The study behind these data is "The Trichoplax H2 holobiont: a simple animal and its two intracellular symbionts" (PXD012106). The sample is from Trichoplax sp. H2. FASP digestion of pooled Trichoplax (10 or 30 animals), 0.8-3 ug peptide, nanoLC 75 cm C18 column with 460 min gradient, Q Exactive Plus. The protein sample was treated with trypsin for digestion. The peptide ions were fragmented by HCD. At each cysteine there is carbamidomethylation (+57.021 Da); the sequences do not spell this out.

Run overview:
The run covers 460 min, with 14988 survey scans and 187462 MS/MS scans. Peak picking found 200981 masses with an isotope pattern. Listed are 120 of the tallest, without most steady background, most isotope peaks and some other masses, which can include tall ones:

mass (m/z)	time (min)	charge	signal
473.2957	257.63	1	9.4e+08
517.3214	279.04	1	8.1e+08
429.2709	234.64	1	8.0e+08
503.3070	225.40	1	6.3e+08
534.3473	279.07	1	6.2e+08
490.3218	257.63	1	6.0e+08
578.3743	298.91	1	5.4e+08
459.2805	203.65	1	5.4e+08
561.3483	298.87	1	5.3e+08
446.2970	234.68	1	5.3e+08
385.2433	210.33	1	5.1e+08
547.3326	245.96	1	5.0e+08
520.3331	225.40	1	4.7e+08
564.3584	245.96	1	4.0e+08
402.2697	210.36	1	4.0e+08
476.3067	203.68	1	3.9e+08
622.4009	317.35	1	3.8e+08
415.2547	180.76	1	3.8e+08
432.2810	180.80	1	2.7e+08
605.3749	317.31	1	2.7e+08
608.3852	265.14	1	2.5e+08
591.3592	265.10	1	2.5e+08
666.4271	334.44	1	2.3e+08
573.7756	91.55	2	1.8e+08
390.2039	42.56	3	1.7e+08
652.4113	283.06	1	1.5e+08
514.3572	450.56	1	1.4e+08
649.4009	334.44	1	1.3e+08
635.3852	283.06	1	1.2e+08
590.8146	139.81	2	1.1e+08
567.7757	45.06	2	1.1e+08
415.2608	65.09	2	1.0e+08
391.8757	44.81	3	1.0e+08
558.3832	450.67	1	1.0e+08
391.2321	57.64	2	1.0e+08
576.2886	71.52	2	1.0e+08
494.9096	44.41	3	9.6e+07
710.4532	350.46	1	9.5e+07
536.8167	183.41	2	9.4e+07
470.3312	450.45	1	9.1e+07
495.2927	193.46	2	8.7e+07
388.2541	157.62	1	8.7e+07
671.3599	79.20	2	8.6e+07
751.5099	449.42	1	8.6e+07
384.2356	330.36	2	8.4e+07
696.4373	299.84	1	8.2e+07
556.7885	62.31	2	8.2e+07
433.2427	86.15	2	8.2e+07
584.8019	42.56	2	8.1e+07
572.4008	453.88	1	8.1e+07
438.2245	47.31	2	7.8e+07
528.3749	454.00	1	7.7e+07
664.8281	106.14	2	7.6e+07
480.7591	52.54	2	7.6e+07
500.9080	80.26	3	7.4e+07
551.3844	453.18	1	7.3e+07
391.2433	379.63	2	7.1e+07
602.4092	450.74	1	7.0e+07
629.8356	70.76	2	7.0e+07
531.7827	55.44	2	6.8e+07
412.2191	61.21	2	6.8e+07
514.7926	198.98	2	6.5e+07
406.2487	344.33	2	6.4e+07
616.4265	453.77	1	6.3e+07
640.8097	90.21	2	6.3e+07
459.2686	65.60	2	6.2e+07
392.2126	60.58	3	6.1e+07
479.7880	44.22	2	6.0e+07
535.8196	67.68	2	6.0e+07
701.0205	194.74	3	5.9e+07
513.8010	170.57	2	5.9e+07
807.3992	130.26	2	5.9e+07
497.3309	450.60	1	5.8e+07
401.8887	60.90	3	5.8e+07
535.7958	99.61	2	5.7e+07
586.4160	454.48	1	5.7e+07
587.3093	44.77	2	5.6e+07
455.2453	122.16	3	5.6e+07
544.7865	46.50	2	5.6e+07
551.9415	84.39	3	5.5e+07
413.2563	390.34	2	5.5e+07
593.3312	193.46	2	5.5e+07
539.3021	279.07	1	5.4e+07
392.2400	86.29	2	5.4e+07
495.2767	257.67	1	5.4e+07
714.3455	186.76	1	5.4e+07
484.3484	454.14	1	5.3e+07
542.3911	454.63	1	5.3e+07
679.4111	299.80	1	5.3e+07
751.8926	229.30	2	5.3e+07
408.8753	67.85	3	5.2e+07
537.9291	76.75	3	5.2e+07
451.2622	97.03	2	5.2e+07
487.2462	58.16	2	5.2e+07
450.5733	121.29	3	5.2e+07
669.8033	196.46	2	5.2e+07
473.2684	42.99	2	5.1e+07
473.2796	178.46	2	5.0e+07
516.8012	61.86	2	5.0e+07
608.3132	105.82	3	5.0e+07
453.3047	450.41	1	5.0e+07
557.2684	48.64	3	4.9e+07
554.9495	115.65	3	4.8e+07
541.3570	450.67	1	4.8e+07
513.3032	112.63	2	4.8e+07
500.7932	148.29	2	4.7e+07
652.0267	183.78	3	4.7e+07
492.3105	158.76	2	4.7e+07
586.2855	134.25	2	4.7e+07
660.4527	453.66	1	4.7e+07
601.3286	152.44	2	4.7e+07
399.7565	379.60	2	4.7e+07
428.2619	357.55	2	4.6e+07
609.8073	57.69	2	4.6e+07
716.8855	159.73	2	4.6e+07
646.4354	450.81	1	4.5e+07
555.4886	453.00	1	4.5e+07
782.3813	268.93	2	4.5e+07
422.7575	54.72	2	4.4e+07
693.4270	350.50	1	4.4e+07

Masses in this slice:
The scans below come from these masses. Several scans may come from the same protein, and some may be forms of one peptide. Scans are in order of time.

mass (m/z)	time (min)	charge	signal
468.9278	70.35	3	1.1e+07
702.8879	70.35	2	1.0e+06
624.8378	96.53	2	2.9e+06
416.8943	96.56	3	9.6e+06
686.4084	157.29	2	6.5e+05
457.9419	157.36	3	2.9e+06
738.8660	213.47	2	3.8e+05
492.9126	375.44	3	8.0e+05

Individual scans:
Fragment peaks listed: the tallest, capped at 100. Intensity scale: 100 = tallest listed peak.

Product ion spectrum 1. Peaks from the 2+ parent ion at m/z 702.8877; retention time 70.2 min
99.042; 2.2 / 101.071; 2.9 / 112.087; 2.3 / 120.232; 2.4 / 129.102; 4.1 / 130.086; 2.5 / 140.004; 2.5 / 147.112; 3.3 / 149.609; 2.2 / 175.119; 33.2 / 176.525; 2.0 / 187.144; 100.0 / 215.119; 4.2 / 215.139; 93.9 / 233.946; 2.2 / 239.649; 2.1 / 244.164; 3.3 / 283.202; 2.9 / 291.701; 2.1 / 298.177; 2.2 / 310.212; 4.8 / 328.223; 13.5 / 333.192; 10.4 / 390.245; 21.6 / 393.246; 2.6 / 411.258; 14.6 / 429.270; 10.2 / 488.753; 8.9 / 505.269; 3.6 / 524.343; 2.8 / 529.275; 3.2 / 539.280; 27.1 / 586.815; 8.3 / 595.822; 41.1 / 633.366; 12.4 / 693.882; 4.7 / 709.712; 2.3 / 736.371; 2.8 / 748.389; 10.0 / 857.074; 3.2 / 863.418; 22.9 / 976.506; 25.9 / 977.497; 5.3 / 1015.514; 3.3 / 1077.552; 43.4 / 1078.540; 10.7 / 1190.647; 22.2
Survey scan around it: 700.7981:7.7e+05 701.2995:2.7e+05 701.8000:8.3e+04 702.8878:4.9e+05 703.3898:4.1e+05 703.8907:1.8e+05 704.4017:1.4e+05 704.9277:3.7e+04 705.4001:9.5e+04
Identified fragments:
ion	m/z
y1	175.12
y3	390.25
y4	505.27
y5	633.37
y6	748.39
y7	863.42
y8	976.51
y8++	488.75
y9	1077.55
y9++	539.28
y10++	595.82
b2	215.14
b3	328.22
b4	429.27
y10-H2O++	586.82
b3-H2O	310.21
b4-H2O	411.26
b5-H2O	524.34
a2	187.14
precursor-H2O++	693.88
imm R-NH3	112.09
Candidate: TLLTLDDKDSKR
ID confidence: high
Source protein: Small ribosomal subunit protein uS4 (TRIADDRAFT_35517, B3RPS2, Trichoplax adhaerens)

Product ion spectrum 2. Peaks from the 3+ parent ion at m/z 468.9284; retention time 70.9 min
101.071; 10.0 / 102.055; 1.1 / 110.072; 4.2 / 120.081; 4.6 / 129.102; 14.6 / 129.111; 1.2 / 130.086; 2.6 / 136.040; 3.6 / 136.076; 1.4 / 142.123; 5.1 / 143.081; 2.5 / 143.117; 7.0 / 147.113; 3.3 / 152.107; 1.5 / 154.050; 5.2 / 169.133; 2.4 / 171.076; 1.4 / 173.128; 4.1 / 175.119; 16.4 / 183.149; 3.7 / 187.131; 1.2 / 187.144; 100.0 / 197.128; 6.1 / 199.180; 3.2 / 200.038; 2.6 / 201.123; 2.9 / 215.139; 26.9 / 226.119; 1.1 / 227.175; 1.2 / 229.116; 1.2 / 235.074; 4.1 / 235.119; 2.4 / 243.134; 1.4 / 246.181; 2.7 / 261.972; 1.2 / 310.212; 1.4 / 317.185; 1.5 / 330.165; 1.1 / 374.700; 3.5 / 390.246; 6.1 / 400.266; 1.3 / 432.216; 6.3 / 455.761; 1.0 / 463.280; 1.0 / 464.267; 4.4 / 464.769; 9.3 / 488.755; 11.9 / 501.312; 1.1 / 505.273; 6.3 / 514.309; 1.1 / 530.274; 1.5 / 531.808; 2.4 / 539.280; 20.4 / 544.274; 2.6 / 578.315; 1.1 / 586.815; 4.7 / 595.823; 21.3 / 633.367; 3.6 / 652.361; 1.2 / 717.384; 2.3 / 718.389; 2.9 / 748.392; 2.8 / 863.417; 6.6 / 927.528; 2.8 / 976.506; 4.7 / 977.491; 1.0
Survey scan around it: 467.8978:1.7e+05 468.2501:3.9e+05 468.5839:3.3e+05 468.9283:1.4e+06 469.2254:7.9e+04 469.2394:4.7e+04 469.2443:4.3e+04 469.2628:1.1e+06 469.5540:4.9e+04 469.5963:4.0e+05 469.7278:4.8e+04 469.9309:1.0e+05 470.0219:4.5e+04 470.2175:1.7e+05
Same neutral mass as scan 1, at another charge. The peaks in common include that scan's y4, y5, y6, y7, y8, y8++, y9++ and y10++.
Identified fragments:
ion	m/z
y1	175.12
y3	390.25
y4	505.27
y5	633.37
y5++	317.19
y6	748.39
y6++	374.70
y7	863.42
y7++	432.22
y8	976.51
y8++	488.76
y9++	539.28
y10++	595.82
y11++	652.36
b2	215.14
y9-H2O++	530.27
y10-H2O++	586.82
b2-H2O	197.13
b3-H2O	310.21
a2	187.14
LL-CO internal	199.18
LD-CO internal	201.12
LL internal	227.18
LD internal	229.12
TLD internal	330.17
Candidate: TLLTLDDKDSKR
ID confidence: high
Source protein: Small ribosomal subunit protein uS4 (TRIADDRAFT_35517, B3RPS2, Trichoplax adhaerens)

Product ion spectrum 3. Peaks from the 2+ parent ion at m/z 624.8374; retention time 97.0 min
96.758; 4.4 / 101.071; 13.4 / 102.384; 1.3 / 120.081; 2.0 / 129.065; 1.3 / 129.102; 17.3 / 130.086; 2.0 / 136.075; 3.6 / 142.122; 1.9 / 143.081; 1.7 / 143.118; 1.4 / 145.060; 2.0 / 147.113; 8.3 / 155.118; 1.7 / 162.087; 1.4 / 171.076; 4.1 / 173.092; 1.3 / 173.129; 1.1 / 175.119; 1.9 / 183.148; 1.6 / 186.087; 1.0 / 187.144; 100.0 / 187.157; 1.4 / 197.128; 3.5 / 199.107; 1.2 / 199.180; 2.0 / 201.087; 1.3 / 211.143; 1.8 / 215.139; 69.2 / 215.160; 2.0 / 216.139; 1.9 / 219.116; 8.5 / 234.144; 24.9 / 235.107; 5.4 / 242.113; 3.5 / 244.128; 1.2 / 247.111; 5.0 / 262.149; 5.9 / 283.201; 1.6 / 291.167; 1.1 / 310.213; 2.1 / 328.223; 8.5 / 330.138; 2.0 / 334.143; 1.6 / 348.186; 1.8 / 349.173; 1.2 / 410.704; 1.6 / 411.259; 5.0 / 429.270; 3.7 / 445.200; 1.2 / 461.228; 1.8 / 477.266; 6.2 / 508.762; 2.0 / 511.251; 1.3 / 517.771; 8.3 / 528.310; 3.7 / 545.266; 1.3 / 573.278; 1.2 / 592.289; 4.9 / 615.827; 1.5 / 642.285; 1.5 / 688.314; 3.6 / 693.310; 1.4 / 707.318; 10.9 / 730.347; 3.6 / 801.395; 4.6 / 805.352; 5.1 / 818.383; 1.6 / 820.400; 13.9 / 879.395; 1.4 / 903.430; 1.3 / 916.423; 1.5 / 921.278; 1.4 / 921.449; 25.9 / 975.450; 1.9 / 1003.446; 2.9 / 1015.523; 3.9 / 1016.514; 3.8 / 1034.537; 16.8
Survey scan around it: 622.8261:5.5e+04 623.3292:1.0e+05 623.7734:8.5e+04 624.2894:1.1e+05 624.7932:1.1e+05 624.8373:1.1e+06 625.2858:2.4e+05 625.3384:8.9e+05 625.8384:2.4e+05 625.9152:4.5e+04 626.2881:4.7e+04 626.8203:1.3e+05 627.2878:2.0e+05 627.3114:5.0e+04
Compared with scan 1, this peptide measures about 156.10 Da lighter. Shared peaks include that scan's b2, b3 and b4. Shifted by that mass: scan 1's y3 to 234.14 (y2 here), y4 to 349.17 (y3 here), y5 to 477.27 (y4 here), y6 to 592.29 (y5 here), y7 to 707.32 (y6 here).
Identified fragments:
ion	m/z
y1	147.11
y2	234.14
y3	349.17
y4	477.27
y5	592.29
y6	707.32
y7	820.40
y7++	410.70
y8	921.45
y8++	461.23
y9	1034.54
y9++	517.77
b2	215.14
b3	328.22
b4	429.27
b9	1015.52
y1-H2O	129.10
y1-NH3	130.09
y8-H2O	903.43
y9-H2O	1016.51
y9-H2O++	508.76
b2-H2O	197.13
b3-H2O	310.21
b4-H2O	411.26
a2	187.14
precursor-H2O++	615.83
DK internal	244.13
b2 13C	216.14
Candidate: TLLTLDDKDSK
ID confidence: high
Source protein: Small ribosomal subunit protein uS4 (TRIADDRAFT_35517, B3RPS2, Trichoplax adhaerens)

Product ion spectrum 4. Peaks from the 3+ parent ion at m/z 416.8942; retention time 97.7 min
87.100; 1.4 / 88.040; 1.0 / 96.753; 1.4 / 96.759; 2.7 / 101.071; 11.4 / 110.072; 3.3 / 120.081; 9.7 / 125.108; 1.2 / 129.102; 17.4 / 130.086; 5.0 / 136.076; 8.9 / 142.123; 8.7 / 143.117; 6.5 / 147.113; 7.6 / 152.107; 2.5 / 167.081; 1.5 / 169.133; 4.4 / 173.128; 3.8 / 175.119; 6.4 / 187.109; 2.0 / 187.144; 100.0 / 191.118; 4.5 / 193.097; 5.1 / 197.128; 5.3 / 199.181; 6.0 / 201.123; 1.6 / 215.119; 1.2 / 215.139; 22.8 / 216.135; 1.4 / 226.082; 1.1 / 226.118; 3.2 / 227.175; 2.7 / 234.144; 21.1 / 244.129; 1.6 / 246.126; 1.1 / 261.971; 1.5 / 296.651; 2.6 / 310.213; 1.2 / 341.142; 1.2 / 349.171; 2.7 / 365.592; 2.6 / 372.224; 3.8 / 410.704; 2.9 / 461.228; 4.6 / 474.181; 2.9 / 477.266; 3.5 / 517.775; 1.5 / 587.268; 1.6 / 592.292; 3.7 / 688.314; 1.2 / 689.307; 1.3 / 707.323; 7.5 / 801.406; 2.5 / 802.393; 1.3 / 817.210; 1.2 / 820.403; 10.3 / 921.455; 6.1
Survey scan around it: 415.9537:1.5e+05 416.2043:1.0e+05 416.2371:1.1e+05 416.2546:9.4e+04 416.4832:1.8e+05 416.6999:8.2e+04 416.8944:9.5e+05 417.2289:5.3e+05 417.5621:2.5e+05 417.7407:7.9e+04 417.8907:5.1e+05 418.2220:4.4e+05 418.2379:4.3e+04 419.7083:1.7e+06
Same neutral mass as scan 3, in a different charge state. Shared peaks include scan 3's y4, y5, y6, y7, y7++, y8, y8++ and y9++.
Identified fragments:
ion	m/z
y1	147.11
y2	234.14
y3	349.17
y4	477.27
y5	592.29
y5++	296.65
y6	707.32
y7	820.40
y7++	410.70
y8	921.46
y8++	461.23
y9++	517.78
b2	215.14
y1-H2O	129.10
y1-NH3	130.09
y2-H2O	216.14
y6-H2O	689.31
y7-H2O	802.39
b2-H2O	197.13
b3-H2O	310.21
a2	187.14
LL-CO internal	199.18
LL internal	227.18
DK internal	244.13
DDKD internal	474.18
imm D	88.04
Candidate: TLLTLDDKDSK
ID confidence: high
Source protein: Small ribosomal subunit protein uS4 (TRIADDRAFT_35517, B3RPS2, Trichoplax adhaerens)

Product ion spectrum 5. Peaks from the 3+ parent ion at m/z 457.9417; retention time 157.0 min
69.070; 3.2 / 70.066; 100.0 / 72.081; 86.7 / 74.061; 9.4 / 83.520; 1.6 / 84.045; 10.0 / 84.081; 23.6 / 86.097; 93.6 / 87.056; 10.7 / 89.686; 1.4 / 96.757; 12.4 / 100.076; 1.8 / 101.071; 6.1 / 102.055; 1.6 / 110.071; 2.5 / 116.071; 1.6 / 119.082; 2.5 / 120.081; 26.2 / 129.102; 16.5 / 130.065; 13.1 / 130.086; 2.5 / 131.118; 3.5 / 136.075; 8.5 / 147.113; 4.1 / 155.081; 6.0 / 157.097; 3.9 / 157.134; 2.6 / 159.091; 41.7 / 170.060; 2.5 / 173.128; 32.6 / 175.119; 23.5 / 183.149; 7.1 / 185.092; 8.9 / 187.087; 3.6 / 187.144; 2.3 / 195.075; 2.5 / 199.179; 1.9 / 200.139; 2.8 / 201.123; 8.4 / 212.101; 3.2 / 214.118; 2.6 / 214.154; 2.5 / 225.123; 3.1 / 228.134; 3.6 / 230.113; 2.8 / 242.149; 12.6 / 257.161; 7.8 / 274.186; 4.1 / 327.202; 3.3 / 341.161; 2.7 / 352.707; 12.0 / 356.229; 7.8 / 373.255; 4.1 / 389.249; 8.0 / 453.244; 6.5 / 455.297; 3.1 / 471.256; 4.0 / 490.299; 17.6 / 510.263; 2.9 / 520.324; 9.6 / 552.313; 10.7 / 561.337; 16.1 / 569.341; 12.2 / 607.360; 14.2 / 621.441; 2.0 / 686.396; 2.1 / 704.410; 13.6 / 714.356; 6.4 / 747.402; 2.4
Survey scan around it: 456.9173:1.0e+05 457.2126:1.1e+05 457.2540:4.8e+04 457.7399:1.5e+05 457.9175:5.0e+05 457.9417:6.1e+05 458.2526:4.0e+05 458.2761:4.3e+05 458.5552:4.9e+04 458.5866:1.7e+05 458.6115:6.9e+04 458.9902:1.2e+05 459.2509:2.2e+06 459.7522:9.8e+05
Identified fragments:
ion	m/z
y1	175.12
y2	274.19
y3	373.26
y4	520.32
y5	607.36
y6	704.41
y6++	352.71
b2	257.16
b3	356.23
b4	455.30
b5	569.34
y6-H2O	686.40
b2-H2O++	120.08
b5-NH3	552.31
PS-CO internal	157.10
PS internal	185.09
QV-CO internal	200.14
VN internal	214.12
QV internal	228.13
QVV internal	327.20
imm P	70.07
imm V	72.08
imm Q-NH3	84.05
imm K-NH3	84.08
imm N	87.06
imm Q	101.07
Candidate: KQVVNVPSFVVR
ID confidence: high
Source protein: Small ribosomal subunit protein uS4 (TRIADDRAFT_35517, B3RPS2, Trichoplax adhaerens)
Looks chimeric with: IQTQPGWATTLR, 3+, precursor 457.92. Ions: b2 242.15, y3 389.25, b4 471.26, y4 490.30, y5 561.34

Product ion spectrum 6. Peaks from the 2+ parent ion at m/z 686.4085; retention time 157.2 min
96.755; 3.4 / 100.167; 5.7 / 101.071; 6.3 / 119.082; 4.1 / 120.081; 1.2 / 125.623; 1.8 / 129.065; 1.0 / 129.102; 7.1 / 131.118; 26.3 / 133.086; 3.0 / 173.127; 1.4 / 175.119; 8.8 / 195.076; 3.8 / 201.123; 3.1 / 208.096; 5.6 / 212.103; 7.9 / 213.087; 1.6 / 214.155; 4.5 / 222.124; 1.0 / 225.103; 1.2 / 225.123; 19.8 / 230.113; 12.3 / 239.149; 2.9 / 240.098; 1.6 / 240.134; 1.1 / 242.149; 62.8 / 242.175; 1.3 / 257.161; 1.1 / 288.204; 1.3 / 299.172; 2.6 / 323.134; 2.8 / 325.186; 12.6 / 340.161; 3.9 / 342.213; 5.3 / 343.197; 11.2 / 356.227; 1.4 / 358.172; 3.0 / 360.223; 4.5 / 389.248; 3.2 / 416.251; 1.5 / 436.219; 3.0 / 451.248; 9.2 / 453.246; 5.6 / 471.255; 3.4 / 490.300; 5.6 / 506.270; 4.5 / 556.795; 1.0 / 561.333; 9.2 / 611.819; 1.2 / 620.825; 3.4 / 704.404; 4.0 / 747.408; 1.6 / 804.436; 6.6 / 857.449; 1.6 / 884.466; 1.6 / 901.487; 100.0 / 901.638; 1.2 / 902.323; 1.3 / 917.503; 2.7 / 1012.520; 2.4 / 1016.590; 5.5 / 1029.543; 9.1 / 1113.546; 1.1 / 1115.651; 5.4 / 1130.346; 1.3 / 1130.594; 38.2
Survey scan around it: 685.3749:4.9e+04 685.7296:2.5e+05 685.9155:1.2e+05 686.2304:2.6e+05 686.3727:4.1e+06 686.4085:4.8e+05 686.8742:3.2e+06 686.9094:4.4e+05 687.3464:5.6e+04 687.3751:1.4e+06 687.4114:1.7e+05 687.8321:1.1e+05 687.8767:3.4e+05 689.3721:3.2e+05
Same neutral mass as scan 5, in a different charge state and at about the same time. The peaks in common include scan 5's b2, b3, y1 and y6.
Identified fragments:
ion	m/z
y1	175.12
y6	704.40
y8	917.50
y9	1016.59
y10	1115.65
b2	257.16
b3	356.23
b2-H2O	239.15
b2-NH3	240.13
imm Q	101.07
imm F	120.08
Candidate: KQVVNVPSFVVR
ID confidence: fairly high
Source protein: Small ribosomal subunit protein uS4 (TRIADDRAFT_35517, B3RPS2, Trichoplax adhaerens)
Looks chimeric with: IQTQPGWATTLR, 2+, precursor 686.37. Ions: b2 242.15, y2 288.20, b3 343.20, y3 389.25, b4 471.26, y5 561.33, y6 747.41, y7 804.44, y8 901.49, y9 1029.54, y10 1130.59

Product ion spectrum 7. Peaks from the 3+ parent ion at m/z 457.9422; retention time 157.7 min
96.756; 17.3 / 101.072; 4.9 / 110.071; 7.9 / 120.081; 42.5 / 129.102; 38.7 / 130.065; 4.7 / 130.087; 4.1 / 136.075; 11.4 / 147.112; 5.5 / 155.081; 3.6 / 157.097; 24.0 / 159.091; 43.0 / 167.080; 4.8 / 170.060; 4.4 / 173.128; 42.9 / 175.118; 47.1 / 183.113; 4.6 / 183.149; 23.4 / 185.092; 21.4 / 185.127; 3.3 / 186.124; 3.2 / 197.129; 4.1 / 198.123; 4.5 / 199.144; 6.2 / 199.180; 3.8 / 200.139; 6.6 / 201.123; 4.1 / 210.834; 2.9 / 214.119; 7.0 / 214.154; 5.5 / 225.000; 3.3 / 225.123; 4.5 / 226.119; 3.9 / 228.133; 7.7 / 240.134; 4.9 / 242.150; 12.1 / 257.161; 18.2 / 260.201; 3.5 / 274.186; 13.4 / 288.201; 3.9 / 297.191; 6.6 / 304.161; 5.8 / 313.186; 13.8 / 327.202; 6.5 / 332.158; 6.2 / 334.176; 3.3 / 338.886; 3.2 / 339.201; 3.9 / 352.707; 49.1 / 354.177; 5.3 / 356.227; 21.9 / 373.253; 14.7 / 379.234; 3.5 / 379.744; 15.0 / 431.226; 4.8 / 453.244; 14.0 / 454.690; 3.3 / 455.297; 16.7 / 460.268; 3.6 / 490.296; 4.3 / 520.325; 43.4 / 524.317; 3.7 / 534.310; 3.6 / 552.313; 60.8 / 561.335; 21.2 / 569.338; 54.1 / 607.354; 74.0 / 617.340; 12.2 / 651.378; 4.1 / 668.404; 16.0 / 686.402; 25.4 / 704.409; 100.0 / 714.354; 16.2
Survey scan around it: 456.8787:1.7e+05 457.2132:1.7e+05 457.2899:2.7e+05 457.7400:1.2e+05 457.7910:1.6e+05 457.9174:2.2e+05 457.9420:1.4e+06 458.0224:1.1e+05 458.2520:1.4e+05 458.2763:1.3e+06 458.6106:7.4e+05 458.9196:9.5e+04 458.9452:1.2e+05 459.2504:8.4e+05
Same precursor as scan 5. Shared peaks include scan 5's b5, y1, y2, y3, y4, y5, y6 and y6++.
Identified fragments:
ion	m/z
y1	175.12
y2	274.19
y3	373.25
y4	520.33
y5	607.35
y6	704.41
y6++	352.71
b2	257.16
b3	356.23
b4	455.30
b5	569.34
b6	668.40
y6-H2O	686.40
b2-NH3	240.13
b2-H2O++	120.08
b3-NH3	339.20
b5-NH3	552.31
b6-NH3	651.38
PS-CO internal	157.10
PS-H2O internal	167.08
PS internal	185.09
VN-CO internal	186.12
VP internal	197.13
VV internal	199.14
QV-CO internal	200.14
VN internal	214.12
QV internal	228.13
VVN internal	313.19
QVV internal	327.20
PSF internal	332.16
SFV internal	334.18
VPSF internal	431.23
imm Q	101.07
Candidate: KQVVNVPSFVVR
ID confidence: high
Source protein: Small ribosomal subunit protein uS4 (TRIADDRAFT_35517, B3RPS2, Trichoplax adhaerens)

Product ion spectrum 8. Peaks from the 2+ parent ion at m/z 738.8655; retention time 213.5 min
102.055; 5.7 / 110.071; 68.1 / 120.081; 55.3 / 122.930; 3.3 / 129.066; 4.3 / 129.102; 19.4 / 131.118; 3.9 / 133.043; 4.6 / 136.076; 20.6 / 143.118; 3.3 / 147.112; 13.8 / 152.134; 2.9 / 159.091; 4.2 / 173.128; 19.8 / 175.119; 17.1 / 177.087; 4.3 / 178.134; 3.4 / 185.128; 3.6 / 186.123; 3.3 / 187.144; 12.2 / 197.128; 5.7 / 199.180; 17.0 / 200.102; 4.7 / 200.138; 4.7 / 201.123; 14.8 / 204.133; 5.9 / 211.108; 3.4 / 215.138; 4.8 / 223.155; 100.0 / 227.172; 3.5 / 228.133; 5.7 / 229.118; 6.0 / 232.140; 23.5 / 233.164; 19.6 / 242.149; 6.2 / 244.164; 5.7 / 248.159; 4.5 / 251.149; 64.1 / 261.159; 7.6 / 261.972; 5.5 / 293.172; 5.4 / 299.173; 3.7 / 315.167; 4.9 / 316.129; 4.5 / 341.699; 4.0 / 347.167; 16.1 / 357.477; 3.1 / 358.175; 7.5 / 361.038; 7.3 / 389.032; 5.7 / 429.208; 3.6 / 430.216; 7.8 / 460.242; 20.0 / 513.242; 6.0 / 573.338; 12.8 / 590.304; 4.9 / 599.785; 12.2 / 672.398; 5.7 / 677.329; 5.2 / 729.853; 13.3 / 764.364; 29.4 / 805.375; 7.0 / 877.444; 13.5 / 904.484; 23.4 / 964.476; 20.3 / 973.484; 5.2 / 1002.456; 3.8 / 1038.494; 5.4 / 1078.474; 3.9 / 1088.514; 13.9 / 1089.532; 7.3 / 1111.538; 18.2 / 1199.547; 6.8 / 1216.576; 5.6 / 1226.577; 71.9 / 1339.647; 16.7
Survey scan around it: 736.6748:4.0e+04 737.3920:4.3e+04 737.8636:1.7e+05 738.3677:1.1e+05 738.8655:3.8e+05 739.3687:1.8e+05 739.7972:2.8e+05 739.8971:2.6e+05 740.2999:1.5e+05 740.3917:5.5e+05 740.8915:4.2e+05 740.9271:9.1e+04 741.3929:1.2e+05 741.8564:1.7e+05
Identified fragments:
ion	m/z
y1	175.12
y2	232.14
y6	590.30
y7	677.33
y8	764.36
y9	877.44
y10	964.48
y11	1111.54
y12	1226.58
y13	1339.65
b2	251.15
b4	513.24
y9-H2O++	430.22
a2	223.16
precursor-H2O++	729.85
SL-CO internal	173.13
SL internal	201.12
ID internal	229.12
imm H	110.07
imm F	120.08
Candidate: HIDFSLSSPFGGGR
ID confidence: high
Source protein: Small ribosomal subunit protein uS4 (TRIADDRAFT_35517, B3RPS2, Trichoplax adhaerens)

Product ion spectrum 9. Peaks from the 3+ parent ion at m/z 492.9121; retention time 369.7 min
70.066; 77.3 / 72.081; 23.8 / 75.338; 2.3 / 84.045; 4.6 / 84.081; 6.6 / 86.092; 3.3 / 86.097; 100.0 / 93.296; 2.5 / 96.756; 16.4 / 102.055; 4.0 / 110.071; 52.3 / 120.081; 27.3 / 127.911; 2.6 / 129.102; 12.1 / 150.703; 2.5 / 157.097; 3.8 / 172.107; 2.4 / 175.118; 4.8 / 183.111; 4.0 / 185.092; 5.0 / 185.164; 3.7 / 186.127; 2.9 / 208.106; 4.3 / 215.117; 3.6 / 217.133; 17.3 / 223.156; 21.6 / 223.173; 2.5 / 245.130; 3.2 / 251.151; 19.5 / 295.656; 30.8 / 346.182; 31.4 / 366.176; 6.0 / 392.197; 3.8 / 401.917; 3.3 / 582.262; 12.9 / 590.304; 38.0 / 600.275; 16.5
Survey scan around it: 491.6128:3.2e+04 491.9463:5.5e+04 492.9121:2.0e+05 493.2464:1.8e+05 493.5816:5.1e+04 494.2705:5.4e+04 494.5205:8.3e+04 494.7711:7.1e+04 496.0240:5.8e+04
Same neutral mass as scan 8, in a different charge state, but 156 min later. Recurring here: scan 8's b2, y1 and y6.
Identified fragments:
ion	m/z
y1	175.12
y4	346.18
y6	590.30
y6++	295.66
b2	251.15
b3	366.18
b5	600.28
b5-H2O	582.26
a2	223.16
SP-CO internal	157.10
SP internal	185.09
PF-CO internal	217.13
PF internal	245.13
imm P	70.07
imm L/I	86.10
imm H	110.07
imm F	120.08
Candidate: HIDFSLSSPFGGGR
ID confidence: fairly high
Source protein: Small ribosomal subunit protein uS4 (TRIADDRAFT_35517, B3RPS2, Trichoplax adhaerens)

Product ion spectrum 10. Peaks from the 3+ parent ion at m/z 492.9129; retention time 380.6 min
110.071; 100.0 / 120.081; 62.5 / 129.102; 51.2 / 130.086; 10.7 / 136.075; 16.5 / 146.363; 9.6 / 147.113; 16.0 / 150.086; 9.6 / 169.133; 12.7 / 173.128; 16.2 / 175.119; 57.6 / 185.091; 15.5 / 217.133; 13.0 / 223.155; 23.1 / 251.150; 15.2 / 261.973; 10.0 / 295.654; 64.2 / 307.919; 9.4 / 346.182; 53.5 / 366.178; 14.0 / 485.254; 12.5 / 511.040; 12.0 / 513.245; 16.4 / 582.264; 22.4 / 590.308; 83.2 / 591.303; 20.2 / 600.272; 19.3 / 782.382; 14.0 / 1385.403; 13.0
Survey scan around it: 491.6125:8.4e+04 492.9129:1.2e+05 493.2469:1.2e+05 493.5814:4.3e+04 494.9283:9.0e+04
Same neutral mass as scan 8, at another charge, but 167 min later. Shared peaks include scan 8's b2, b4, y1 and y6.
Identified fragments:
ion	m/z
y1	175.12
y4	346.18
y6	590.31
y6++	295.65
b2	251.15
b3	366.18
b4	513.25
b5	600.27
b5-H2O	582.26
b7-H2O	782.38
a2	223.16
SP internal	185.09
imm H	110.07
imm F	120.08
Candidate: HIDFSLSSPFGGGR
ID confidence: high
Source protein: Small ribosomal subunit protein uS4 (TRIADDRAFT_35517, B3RPS2, Trichoplax adhaerens)

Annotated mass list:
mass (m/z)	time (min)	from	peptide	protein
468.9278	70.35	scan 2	TLLTLDDKDSKR	Small ribosomal subunit protein uS4 (B3RPS2)
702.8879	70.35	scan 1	TLLTLDDKDSKR	Small ribosomal subunit protein uS4 (B3RPS2)
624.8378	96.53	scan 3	TLLTLDDKDSK	Small ribosomal subunit protein uS4 (B3RPS2)
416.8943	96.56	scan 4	TLLTLDDKDSK	Small ribosomal subunit protein uS4 (B3RPS2)
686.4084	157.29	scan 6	KQVVNVPSFVVR	Small ribosomal subunit protein uS4 (B3RPS2)
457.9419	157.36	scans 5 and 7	KQVVNVPSFVVR	Small ribosomal subunit protein uS4 (B3RPS2)
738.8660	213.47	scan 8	HIDFSLSSPFGGGR	Small ribosomal subunit protein uS4 (B3RPS2)
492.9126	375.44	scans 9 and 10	HIDFSLSSPFGGGR	Small ribosomal subunit protein uS4 (B3RPS2)

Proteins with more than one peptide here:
- Scans 1, 2, 3, 4, 5, 6, 7, 8, 9 and 10: 4 peptides of Small ribosomal subunit protein uS4 (TRIADDRAFT_35517, B3RPS2, Trichoplax adhaerens). These scans cover residues 56-67, 136-147 and 153-166 of its 194 residues.